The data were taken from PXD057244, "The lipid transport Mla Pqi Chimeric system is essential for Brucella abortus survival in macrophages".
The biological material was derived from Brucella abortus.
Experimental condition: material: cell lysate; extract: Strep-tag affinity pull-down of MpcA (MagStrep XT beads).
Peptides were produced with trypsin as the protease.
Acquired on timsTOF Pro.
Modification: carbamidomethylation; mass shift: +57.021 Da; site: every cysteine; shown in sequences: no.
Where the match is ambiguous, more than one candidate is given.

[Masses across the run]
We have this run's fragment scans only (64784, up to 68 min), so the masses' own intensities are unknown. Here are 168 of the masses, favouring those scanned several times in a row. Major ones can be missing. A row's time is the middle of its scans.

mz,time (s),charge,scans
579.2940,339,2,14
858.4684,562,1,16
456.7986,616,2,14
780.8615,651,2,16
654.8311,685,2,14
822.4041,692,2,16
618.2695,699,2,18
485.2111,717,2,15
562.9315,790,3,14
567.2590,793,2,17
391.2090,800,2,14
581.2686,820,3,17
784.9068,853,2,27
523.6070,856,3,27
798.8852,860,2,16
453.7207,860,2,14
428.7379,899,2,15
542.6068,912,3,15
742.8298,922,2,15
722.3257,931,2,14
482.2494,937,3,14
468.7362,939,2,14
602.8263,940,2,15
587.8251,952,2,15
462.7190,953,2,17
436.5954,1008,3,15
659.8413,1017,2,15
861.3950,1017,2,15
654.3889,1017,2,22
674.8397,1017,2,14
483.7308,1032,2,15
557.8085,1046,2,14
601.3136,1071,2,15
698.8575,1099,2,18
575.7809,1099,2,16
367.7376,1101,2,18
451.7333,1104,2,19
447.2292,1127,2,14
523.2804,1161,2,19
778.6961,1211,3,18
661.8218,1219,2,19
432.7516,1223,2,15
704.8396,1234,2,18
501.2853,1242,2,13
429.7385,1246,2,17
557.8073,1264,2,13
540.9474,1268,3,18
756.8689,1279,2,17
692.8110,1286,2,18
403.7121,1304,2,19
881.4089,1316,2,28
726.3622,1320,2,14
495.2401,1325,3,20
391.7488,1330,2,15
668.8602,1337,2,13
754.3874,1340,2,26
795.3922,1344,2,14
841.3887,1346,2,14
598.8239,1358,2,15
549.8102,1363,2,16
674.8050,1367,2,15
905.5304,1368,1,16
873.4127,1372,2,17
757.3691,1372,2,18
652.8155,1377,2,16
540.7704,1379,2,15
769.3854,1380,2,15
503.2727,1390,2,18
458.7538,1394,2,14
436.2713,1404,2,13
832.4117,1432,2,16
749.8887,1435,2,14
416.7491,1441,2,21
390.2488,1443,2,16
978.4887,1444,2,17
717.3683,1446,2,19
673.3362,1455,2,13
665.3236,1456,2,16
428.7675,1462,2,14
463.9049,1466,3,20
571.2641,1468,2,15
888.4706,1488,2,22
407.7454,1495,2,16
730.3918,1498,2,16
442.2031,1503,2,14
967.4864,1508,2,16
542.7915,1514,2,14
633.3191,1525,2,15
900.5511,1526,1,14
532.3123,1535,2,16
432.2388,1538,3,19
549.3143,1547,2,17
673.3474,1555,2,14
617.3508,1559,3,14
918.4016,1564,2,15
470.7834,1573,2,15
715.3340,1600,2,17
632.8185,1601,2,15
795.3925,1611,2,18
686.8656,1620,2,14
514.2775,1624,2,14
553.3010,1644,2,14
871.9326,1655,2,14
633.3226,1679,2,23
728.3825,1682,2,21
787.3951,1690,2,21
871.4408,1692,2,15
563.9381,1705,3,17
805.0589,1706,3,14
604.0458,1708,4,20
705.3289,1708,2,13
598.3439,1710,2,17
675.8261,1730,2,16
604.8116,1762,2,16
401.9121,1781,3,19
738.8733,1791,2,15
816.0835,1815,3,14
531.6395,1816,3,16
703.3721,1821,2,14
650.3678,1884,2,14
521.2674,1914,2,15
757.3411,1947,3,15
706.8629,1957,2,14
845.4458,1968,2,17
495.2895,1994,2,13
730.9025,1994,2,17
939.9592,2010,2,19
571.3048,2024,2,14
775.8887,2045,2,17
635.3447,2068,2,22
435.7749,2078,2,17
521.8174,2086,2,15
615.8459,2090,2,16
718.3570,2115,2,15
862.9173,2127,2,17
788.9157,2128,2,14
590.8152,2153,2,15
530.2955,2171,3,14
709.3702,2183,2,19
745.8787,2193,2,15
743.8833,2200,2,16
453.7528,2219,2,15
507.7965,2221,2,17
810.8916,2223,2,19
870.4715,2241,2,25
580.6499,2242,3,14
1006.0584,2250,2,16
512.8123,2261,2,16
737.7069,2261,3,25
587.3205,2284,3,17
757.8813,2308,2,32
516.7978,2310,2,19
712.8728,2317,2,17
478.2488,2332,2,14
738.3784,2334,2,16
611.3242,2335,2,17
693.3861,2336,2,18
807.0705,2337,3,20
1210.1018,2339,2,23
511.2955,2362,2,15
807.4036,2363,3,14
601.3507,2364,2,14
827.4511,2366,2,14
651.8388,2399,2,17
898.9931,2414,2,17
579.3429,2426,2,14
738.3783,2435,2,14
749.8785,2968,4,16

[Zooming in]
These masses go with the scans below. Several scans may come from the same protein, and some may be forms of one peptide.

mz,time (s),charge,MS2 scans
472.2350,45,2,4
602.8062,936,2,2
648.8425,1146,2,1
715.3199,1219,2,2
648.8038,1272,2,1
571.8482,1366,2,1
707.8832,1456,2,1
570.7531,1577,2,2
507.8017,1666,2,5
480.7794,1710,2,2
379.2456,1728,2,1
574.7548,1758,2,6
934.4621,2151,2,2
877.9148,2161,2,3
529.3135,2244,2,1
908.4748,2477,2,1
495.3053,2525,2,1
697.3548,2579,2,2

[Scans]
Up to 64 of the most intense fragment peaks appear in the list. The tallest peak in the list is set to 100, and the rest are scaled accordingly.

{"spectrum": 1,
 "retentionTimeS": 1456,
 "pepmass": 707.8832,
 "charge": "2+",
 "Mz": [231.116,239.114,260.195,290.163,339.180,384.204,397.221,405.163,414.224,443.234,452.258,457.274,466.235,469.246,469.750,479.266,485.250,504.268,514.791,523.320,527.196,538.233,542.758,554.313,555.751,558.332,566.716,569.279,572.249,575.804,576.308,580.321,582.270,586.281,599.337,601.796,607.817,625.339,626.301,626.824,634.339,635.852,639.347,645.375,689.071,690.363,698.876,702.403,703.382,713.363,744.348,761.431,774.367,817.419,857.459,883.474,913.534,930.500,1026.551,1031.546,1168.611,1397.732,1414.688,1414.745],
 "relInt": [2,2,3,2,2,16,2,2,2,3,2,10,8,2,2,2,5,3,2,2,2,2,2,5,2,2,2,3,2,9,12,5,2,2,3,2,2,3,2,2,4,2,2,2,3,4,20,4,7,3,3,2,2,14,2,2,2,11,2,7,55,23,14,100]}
Possible sequences: no peptide assigned

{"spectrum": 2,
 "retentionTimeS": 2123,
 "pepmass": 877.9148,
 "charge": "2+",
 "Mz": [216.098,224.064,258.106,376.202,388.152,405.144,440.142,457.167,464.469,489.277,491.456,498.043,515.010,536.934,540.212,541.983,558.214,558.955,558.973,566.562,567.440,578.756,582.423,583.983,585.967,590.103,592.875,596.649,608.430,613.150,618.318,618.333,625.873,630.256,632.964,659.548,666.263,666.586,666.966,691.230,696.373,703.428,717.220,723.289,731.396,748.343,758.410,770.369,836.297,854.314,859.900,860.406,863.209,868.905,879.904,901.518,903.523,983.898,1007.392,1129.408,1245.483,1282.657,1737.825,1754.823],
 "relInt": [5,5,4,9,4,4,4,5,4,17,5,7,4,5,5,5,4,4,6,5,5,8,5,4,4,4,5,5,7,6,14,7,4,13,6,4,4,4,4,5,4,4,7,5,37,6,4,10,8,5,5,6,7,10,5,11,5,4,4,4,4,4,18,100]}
Possible sequences:
1. NTDGSTDYGILQ(deam)INSR 85%
2. another sequence or form 15%
Protein: Lysozyme C (LYZ, P00698, Gallus gallus), a common contaminant
Fragment annotation: 216.098 is b2, 388.152 is b4, 457.167 is b5-H2O, 489.277 is y4, 558.214 is b6-H2O, 618.318 is y5, 731.396 is y6, 770.369 is y14(2+), 836.297 is b8-H2O, 854.314 is b8, 868.905 is prec-H2O(2+), 901.518 is y8, 1007.392 is b10-NH3, 1754.823 is prec

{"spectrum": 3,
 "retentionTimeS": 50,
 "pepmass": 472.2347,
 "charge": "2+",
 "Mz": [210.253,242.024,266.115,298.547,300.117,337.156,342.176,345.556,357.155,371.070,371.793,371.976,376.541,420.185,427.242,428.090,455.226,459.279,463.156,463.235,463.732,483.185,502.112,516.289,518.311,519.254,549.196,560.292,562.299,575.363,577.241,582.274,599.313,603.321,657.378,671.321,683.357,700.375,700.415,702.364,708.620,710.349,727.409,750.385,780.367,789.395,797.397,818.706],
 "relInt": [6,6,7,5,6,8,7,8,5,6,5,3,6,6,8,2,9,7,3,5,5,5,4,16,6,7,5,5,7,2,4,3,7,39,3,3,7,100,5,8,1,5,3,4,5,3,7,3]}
Possible sequences:
1. QDPSGNVAR 90%
Protein: mannose-1-phosphate guanylyltransferase (BruAb1_0561, Q57EJ2)
Fragment annotation: 300.117 is int. DPS, 342.176 is y7-NH3(2+), 455.226 is int. PSGNV, 463.235 is prec-H2O(2+), 463.732 is prec-H2O(2+)+i, 516.289 is y5, 603.321 is y6, 683.357 is y7-NH3, 700.375 is y7, 797.397 is y8-H2O

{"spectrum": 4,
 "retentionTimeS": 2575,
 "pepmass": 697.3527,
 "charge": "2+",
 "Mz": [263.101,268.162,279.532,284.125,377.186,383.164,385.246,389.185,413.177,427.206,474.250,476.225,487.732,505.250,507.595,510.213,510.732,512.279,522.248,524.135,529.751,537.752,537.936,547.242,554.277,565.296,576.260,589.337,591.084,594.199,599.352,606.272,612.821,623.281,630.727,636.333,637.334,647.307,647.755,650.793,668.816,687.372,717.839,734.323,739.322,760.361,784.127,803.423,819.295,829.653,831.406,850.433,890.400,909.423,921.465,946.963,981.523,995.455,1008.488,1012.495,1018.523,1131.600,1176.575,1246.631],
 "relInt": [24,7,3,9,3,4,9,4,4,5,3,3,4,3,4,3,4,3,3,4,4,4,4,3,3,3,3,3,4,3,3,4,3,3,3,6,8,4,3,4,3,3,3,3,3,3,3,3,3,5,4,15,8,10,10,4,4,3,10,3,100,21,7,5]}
Possible sequences:
1. FDLPADVAGDFVK 99%
Protein: Aminomethyltransferase, hypothetical (BruAb1_0684, Q57E75)
Fragment annotation: 263.101 is b2, 284.125 is int. PAD, 565.296 is y5, 636.333 is y6, 850.433 is y8, 921.465 is y9, 1018.523 is y10, 1131.600 is y11, 1246.631 is y12

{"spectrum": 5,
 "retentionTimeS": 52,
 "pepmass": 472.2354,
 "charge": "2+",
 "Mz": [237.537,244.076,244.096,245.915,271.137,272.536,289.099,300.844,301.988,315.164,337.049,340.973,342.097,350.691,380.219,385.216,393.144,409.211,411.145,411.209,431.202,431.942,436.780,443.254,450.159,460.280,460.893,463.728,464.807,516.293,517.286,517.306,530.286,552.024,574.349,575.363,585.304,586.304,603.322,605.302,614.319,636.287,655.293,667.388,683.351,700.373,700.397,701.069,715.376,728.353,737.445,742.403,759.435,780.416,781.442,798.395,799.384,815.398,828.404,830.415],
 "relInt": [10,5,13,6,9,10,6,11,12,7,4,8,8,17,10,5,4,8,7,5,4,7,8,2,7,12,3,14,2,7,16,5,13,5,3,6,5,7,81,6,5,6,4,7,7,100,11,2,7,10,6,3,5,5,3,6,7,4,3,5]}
The same precursor as scan 3 and at about the same time. Recurring here: scan 3's y5, y6 and y7.
Possible sequences:
1. QDPSGNVAR 99%
Protein: mannose-1-phosphate guanylyltransferase (BruAb1_0561, Q57EJ2)
Fragment annotation: 244.096 is b2, 350.691 is y7(2+), 411.145 is b4-NH3, 463.728 is prec-NH3(2+), 516.293 is y5, 585.304 is y6-H2O, 586.304 is y6-NH3, 603.322 is y6, 683.351 is y7-NH3, 700.373 is y7, 815.398 is y8

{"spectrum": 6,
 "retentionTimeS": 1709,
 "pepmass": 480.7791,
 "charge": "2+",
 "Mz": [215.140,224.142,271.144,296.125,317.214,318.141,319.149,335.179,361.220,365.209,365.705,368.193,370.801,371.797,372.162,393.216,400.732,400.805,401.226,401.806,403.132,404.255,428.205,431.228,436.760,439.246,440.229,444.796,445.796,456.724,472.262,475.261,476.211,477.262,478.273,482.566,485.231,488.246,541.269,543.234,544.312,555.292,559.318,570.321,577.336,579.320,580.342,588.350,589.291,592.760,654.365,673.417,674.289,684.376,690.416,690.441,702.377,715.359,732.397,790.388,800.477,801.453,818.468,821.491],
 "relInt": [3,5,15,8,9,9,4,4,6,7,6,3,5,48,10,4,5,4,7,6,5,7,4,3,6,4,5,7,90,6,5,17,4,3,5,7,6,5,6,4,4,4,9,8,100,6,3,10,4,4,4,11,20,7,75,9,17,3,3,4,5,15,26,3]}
Possible sequences:
1. AAQLPYGLK 99%
Protein: BON domain-containing protein (BruAb1_0658, Q57EA1)
Fragment annotation: 271.144 is b3, 317.214 is y3, 401.226 is y7-NH3(2+), 431.228 is int. LPYG, 472.262 is prec-NH3(2+), 577.336 is y5, 690.416 is y6, 801.453 is y7-NH3, 818.468 is y7

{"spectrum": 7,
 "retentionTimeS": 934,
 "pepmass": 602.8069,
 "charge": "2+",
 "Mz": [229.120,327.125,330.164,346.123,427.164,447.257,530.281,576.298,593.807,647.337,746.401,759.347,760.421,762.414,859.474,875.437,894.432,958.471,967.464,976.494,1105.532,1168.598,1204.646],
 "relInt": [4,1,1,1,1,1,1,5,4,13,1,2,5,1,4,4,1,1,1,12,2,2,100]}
Possible sequences:
1. VETDIAEQTAK 99%
Protein: BON domain-containing protein (BruAb1_0658, Q57EA1)
Fragment annotation: 229.120 is b2, 330.164 is b3, 346.123 is int. ETD, 447.257 is y4, 576.298 is y5, 593.807 is prec-H2O(2+), 647.337 is y6, 760.421 is y7, 875.437 is y8, 958.471 is y9-H2O, 976.494 is y9, 1105.532 is y10

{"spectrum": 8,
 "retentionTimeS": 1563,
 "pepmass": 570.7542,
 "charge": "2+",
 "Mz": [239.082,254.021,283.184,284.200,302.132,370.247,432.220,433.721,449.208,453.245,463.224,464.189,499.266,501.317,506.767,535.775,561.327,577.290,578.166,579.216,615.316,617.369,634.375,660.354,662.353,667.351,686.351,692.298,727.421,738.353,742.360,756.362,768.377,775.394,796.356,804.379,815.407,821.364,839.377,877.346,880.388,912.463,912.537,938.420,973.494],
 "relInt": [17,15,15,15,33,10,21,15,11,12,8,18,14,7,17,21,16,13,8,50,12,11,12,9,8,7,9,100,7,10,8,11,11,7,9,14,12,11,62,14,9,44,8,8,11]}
Possible sequences:
1. SDVFLDECR 99%
Protein: mannose-1-phosphate guanylyltransferase (BruAb1_0561, Q57EJ2)
Fragment annotation: 302.132 is b3, 464.189 is y3, 579.216 is y4, 692.298 is y5, 821.364 is y6-H2O, 839.377 is y6, 938.420 is y7

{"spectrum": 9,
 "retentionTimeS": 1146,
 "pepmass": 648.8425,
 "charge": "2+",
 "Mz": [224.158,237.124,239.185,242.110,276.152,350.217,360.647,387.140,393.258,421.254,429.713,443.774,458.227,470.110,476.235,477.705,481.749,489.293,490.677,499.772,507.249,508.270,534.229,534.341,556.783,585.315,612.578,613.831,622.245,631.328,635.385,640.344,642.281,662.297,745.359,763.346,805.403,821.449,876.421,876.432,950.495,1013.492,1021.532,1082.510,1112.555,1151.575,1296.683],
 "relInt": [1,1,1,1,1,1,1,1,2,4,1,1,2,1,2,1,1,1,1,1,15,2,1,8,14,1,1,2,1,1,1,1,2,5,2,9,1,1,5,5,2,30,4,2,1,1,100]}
Possible sequences:
1. ALVHITGEEAEK 99%
Protein: Aminomethyltransferase, hypothetical (BruAb1_0684, Q57E75)
Fragment annotation: 276.152 is y2, 350.217 is int. LVH, 393.258 is a4, 421.254 is b4, 429.713 is y8-H2O(2+), 458.227 is y4-H2O, 476.235 is y4, 507.249 is y9(2+), 534.341 is b5, 556.783 is y10(2+), 635.385 is b6, 662.297 is y6, 763.346 is y7, 821.449 is b8, 876.432 is y8, 950.495 is b9, 1013.492 is y9, 1021.532 is b10, 1112.555 is y10, 1296.683 is prec

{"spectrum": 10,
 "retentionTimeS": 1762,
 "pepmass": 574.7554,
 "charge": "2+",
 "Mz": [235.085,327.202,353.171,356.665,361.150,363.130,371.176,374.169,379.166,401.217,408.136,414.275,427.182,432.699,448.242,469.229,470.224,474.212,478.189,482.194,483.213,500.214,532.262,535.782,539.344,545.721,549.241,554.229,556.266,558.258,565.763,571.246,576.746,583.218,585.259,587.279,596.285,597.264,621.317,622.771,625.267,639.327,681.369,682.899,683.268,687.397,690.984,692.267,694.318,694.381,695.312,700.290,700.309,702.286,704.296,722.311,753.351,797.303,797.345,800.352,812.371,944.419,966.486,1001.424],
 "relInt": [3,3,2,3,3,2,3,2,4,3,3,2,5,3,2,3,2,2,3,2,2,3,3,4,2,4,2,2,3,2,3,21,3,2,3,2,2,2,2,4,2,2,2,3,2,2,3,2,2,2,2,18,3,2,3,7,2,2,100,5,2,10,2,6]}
Possible sequences:
1. FGFPEAETGHG 99%
Protein: Aminomethyltransferase, hypothetical (BruAb1_0684, Q57E75)
Fragment annotation: 374.169 is int. FPE, 427.182 is int. PEAE, 482.194 is y5-H2O, 500.214 is y5, 571.246 is y6, 700.290 is y7, 797.345 is y8, 944.419 is y9, 1001.424 is y10

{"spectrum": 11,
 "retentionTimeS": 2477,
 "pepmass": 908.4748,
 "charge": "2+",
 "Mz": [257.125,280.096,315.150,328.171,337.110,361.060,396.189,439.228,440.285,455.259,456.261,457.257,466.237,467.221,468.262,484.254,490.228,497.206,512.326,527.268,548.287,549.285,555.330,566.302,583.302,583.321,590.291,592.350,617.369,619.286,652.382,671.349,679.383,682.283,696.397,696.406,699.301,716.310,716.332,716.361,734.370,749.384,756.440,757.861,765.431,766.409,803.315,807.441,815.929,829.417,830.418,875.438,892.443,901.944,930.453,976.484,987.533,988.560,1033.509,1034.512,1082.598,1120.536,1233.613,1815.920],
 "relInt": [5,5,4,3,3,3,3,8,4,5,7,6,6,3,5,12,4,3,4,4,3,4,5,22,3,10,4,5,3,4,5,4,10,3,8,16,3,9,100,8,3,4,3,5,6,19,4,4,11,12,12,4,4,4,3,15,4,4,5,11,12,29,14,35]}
Possible sequences:
1. NAQGLVLSGFIPNNESR 99%
Protein: BON domain-containing protein (BruAb1_0658, Q57EA1)
Fragment annotation: 257.125 is int. AQG, 439.228 is int. IPNN, 456.261 is a5, 466.237 is b5-H2O, 467.221 is b5-NH3, 484.254 is b5, 566.302 is b6-NH3, 583.321 is b6, 619.286 is y5, 679.383 is b7-NH3, 696.406 is b7, 699.301 is y6-NH3, 716.332 is y6, 765.431 is b8-H2O, 766.409 is b8-NH3, 815.929 is y15(2+), 829.417 is y7, 830.418 is y7+i, 976.484 is y8, 987.533 is b10, 1033.509 is y9, 1082.598 is b11-H2O, 1120.536 is y10, 1233.613 is y11

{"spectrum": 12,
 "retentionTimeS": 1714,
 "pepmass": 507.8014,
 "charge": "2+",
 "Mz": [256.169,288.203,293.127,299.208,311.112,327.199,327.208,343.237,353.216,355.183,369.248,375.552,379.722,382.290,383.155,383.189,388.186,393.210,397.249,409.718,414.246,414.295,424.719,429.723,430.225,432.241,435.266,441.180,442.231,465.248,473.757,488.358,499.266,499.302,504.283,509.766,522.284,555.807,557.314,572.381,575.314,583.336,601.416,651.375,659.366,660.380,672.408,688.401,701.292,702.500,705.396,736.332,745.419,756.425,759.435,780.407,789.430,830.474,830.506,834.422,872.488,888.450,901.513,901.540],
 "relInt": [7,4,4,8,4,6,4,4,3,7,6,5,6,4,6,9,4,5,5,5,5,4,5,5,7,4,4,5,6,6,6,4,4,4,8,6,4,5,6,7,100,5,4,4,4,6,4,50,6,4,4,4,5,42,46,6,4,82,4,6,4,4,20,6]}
Possible sequences:
1. IAAALASEIR 99%
Protein: Pyridoxal phosphate homeostasis protein (BruAb1_1788, Q57B79)
Fragment annotation: 256.169 is b3, 288.203 is y2, 299.208 is a4, 327.199 is b4, 504.283 is y4, 557.314 is y5-H2O, 575.314 is y5, 688.401 is y6, 759.435 is y7, 830.474 is y8, 901.513 is y9

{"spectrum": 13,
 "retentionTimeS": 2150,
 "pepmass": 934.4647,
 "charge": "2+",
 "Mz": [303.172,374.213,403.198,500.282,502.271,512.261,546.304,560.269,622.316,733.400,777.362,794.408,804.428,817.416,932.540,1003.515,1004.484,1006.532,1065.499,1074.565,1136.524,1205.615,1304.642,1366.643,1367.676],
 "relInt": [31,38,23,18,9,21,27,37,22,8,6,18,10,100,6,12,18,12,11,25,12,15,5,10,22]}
Possible sequences:
1. YAPAVYEAAEASVATAQR 99%
Protein: mannose-1-phosphate guanylyltransferase (BruAb1_0561, Q57EJ2)
Fragment annotation: 303.172 is y2, 374.213 is y3, 403.198 is b4, 502.271 is b5, 546.304 is y5, 560.269 is int. PAVYE, 817.416 is y16(2+), 1003.515 is y10, 1065.499 is b10, 1074.565 is y11, 1136.524 is b11, 1366.643 is y13

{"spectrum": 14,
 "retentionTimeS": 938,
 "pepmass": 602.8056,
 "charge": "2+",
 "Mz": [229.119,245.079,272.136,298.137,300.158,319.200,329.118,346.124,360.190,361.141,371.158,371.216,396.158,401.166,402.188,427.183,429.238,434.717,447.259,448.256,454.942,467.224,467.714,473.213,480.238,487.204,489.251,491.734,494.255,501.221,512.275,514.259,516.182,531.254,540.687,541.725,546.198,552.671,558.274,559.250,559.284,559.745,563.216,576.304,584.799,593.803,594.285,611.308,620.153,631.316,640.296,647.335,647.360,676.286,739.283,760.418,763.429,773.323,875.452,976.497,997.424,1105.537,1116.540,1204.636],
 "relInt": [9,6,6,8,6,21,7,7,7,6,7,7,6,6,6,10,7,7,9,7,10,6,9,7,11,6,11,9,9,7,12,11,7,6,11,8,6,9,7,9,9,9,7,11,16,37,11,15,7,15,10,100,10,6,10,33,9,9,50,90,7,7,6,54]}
The same precursor as scan 7 and at about the same time. Recurring here: that scan's b2, y4, y5, y6, y7, y8, y9 and y10.
Possible sequences:
1. VETDIAEQTAK 99%
Protein: BON domain-containing protein (BruAb1_0658, Q57EA1)
Fragment annotation: 229.119 is b2, 300.158 is int. DIA, 319.200 is y3, 346.124 is int. ETD, 427.183 is b4-H2O, 429.238 is y4-H2O, 447.259 is y4, 480.238 is y9-NH3(2+), 558.274 is b5, 576.304 is y5, 593.803 is prec-H2O(2+), 594.285 is prec-NH3(2+), 611.308 is b6-H2O, 647.335 is y6, 760.418 is y7, 875.452 is y8, 976.497 is y9, 1105.537 is y10

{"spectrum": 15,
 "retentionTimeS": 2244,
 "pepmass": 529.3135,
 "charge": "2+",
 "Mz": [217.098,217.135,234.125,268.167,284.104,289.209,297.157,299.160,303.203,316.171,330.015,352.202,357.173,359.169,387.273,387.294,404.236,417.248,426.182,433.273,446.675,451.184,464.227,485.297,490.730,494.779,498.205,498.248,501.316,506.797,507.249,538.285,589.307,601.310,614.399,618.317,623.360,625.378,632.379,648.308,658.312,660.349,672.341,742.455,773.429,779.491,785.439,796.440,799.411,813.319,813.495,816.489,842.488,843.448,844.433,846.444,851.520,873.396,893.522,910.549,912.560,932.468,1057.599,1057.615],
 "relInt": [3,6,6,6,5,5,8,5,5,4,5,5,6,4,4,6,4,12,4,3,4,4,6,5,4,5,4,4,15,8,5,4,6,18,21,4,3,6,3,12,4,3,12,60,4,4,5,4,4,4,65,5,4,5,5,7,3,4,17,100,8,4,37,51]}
Possible sequences:
1. FPAQLNVLR 99%
Protein: Aminomethyltransferase, hypothetical (BruAb1_0684, Q57E75)
Fragment annotation: 217.135 is a2, 297.157 is int. PAQ, 387.273 is y3, 501.316 is y4, 614.399 is y5, 742.455 is y6, 813.495 is y7, 893.522 is y8-NH3, 910.549 is y8, 1057.615 is prec

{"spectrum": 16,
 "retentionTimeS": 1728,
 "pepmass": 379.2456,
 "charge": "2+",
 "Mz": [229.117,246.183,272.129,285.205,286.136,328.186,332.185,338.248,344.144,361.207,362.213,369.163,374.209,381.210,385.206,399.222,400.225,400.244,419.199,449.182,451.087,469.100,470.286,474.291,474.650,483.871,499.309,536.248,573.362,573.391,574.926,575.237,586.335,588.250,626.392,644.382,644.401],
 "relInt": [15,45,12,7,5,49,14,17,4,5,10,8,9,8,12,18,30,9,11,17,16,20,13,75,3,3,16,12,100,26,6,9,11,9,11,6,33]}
Possible sequences:
1. LAVLDVK 99%
Protein: BON domain-containing protein (BruAb1_0658, Q57EA1)
Fragment annotation: 246.183 is y2, 328.186 is int. VLD, 361.207 is y3, 399.222 is int. AVLD, 474.291 is y4, 573.362 is y5, 626.392 is y6-H2O, 644.401 is y6

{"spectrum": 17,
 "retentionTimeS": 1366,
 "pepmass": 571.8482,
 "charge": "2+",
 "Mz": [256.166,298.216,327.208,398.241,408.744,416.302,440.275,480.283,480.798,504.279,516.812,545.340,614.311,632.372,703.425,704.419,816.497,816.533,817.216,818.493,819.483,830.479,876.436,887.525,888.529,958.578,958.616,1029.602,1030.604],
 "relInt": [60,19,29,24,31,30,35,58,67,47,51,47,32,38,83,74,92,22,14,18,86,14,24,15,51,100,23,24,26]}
Compared with scan 12, the neutral mass is about 128.09 Da heavier. Recurring here: scan 12's b3 and b4. Shifted by that mass: scan 12's y2 to 416.302 (y3 here), y4 to 632.372 (y5 here), y6 to 816.497 (y7 here), y7 to 887.525 (y8 here), y8 to 958.578 (y9 here).
Possible sequences:
1. IAAALASEIRK 99%
Protein: Pyridoxal phosphate homeostasis protein (BruAb1_1788, Q57B79)
Fragment annotation: 256.166 is b3, 327.208 is b4, 408.744 is y7(2+), 416.302 is y3, 545.340 is y4, 632.372 is y5, 816.497 is y7, 887.525 is y8, 958.578 is y9, 1029.602 is y10, 1030.604 is y10+i

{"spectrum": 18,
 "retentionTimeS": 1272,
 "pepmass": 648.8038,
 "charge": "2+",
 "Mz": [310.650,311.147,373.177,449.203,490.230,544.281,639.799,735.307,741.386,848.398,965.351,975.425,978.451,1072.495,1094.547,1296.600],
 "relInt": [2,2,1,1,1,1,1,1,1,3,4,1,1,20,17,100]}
Possible sequences:
1. SDVFLDECRR 90%
Protein: mannose-1-phosphate guanylyltransferase (BruAb1_0561, Q57EJ2)
Fragment annotation: 449.203 is b4, 544.281 is b5-H2O, 639.799 is prec-H2O(2+), 735.307 is y5, 848.398 is y6, 978.451 is y7-NH3, 1094.547 is y8, 1296.600 is prec

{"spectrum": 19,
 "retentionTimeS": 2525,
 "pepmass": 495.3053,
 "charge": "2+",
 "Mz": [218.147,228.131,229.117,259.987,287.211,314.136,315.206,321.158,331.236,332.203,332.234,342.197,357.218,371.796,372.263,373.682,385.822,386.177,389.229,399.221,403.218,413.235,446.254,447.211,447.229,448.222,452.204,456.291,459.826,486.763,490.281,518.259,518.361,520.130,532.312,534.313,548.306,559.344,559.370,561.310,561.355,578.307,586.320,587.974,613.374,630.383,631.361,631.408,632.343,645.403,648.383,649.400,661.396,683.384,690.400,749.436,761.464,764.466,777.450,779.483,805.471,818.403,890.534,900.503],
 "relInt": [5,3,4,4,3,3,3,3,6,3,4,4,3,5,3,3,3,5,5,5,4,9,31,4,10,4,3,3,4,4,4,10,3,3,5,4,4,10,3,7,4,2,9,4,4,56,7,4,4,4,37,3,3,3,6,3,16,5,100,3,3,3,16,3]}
Possible sequences:
1. VLFAIDLAK 99%
Protein: BON domain-containing protein (BruAb1_0658, Q57EA1)
Fragment annotation: 218.147 is y2, 229.117 is int. ID, 331.236 is y3, 332.234 is a3, 389.229 is y7(2+), 559.344 is y5, 630.383 is y6, 777.450 is y7, 890.534 is y8

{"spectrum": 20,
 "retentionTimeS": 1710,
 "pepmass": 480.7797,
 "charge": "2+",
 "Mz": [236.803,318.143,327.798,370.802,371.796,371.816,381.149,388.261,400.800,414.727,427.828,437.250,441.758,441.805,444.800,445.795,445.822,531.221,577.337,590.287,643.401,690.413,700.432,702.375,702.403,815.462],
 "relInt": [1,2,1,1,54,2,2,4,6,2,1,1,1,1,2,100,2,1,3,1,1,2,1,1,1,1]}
Possible sequences:
1. AAQLPYGLK 90%
Protein: BON domain-containing protein (BruAb1_0658, Q57EA1)
Fragment annotation: 577.337 is y5, 690.413 is y6

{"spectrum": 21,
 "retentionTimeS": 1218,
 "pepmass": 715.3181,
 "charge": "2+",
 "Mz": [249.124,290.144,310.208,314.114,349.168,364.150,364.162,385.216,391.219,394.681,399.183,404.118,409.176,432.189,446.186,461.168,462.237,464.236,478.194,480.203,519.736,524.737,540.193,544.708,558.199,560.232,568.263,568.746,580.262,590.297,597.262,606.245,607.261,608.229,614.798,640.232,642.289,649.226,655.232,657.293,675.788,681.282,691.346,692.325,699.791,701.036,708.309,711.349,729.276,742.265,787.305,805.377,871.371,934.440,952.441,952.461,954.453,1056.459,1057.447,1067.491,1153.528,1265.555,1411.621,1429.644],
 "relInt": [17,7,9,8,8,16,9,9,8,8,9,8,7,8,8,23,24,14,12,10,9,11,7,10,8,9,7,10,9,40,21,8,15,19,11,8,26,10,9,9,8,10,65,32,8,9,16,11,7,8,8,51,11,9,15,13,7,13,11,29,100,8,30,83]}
Possible sequences:
1. FESNFNTQATN(deam)R 98%
Protein: Lysozyme C (LYZ, P00698, Gallus gallus), a common contaminant
Fragment annotation: 249.124 is a2, 290.144 is y2, 364.150 is b3, 394.681 is y7-NH3(2+), 461.168 is b4-NH3, 462.237 is y4, 478.194 is b4, 524.737 is y9-H2O(2+), 568.263 is y10-H2O(2+), 568.746 is y10-NH3(2+), 590.297 is y5, 607.261 is b5-H2O, 608.229 is b5-NH3, 691.346 is y6, 805.377 is y7, 934.440 is y8-H2O, 952.441 is y8, 1153.528 is y10, 1265.555 is y11-NH3, 1429.644 is prec

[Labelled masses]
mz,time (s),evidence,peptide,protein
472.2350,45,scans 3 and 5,QDPSGNVAR,mannose-1-phosphate guanylyltransferase (Q57EJ2)
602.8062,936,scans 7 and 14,VETDIAEQTAK,BON domain-containing protein (Q57EA1)
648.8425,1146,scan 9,ALVHITGEEAEK,"Aminomethyltransferase, hypothetical (Q57E75)"
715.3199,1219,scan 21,FESNFNTQATN(deam)R,"LYZ of Gallus gallus, a contaminant"
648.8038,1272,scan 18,SDVFLDECRR,mannose-1-phosphate guanylyltransferase (Q57EJ2)
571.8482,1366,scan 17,IAAALASEIRK,Pyridoxal phosphate homeostasis protein (Q57B79)
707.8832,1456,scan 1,unknown,-
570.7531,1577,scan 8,SDVFLDECR,mannose-1-phosphate guanylyltransferase (Q57EJ2)
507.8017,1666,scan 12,IAAALASEIR,Pyridoxal phosphate homeostasis protein (Q57B79)
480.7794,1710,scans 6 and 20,AAQLPYGLK,BON domain-containing protein (Q57EA1)
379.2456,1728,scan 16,LAVLDVK,BON domain-containing protein (Q57EA1)
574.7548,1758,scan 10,FGFPEAETGHG,"Aminomethyltransferase, hypothetical (Q57E75)"
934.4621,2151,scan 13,YAPAVYEAAEASVATAQR,mannose-1-phosphate guanylyltransferase (Q57EJ2)
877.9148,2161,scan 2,NTDGSTDYGILQ(deam)INSR,"LYZ of Gallus gallus, a contaminant"
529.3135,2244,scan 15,FPAQLNVLR,"Aminomethyltransferase, hypothetical (Q57E75)"
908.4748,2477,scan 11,NAQGLVLSGFIPNNESR,BON domain-containing protein (Q57EA1)
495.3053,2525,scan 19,VLFAIDLAK,BON domain-containing protein (Q57EA1)
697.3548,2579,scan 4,FDLPADVAGDFVK,"Aminomethyltransferase, hypothetical (Q57E75)"

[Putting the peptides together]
- Scans 2 and 21: 2 peptides of Lysozyme C (LYZ, P00698, Gallus gallus), a common contaminant. These scans cover residues 52-79 of its 147 residues.
- Scans 3, 5, 8, 13 and 18: 4 peptides of mannose-1-phosphate guanylyltransferase (BruAb1_0561, Q57EJ2). These scans cover residues 204-231 and 286-294 of its 474 residues.
- Scans 4, 9, 10 and 15: 4 peptides of Aminomethyltransferase, hypothetical (BruAb1_0684, Q57E75). These scans cover residues 14-25, 70-82, 125-133 and 277-287 of its 287 residues.
- Scans 6, 7, 11, 14, 16, 19 and 20: 5 peptides of BON domain-containing protein (BruAb1_0658, Q57EA1). These scans cover residues 27-37, 102-118, 152-160 and 194-209 of its 213 residues.
- Scans 12 and 17: 2 peptides of Pyridoxal phosphate homeostasis protein (BruAb1_1788, Q57B79). These scans cover residues 107-117 of its 226 residues.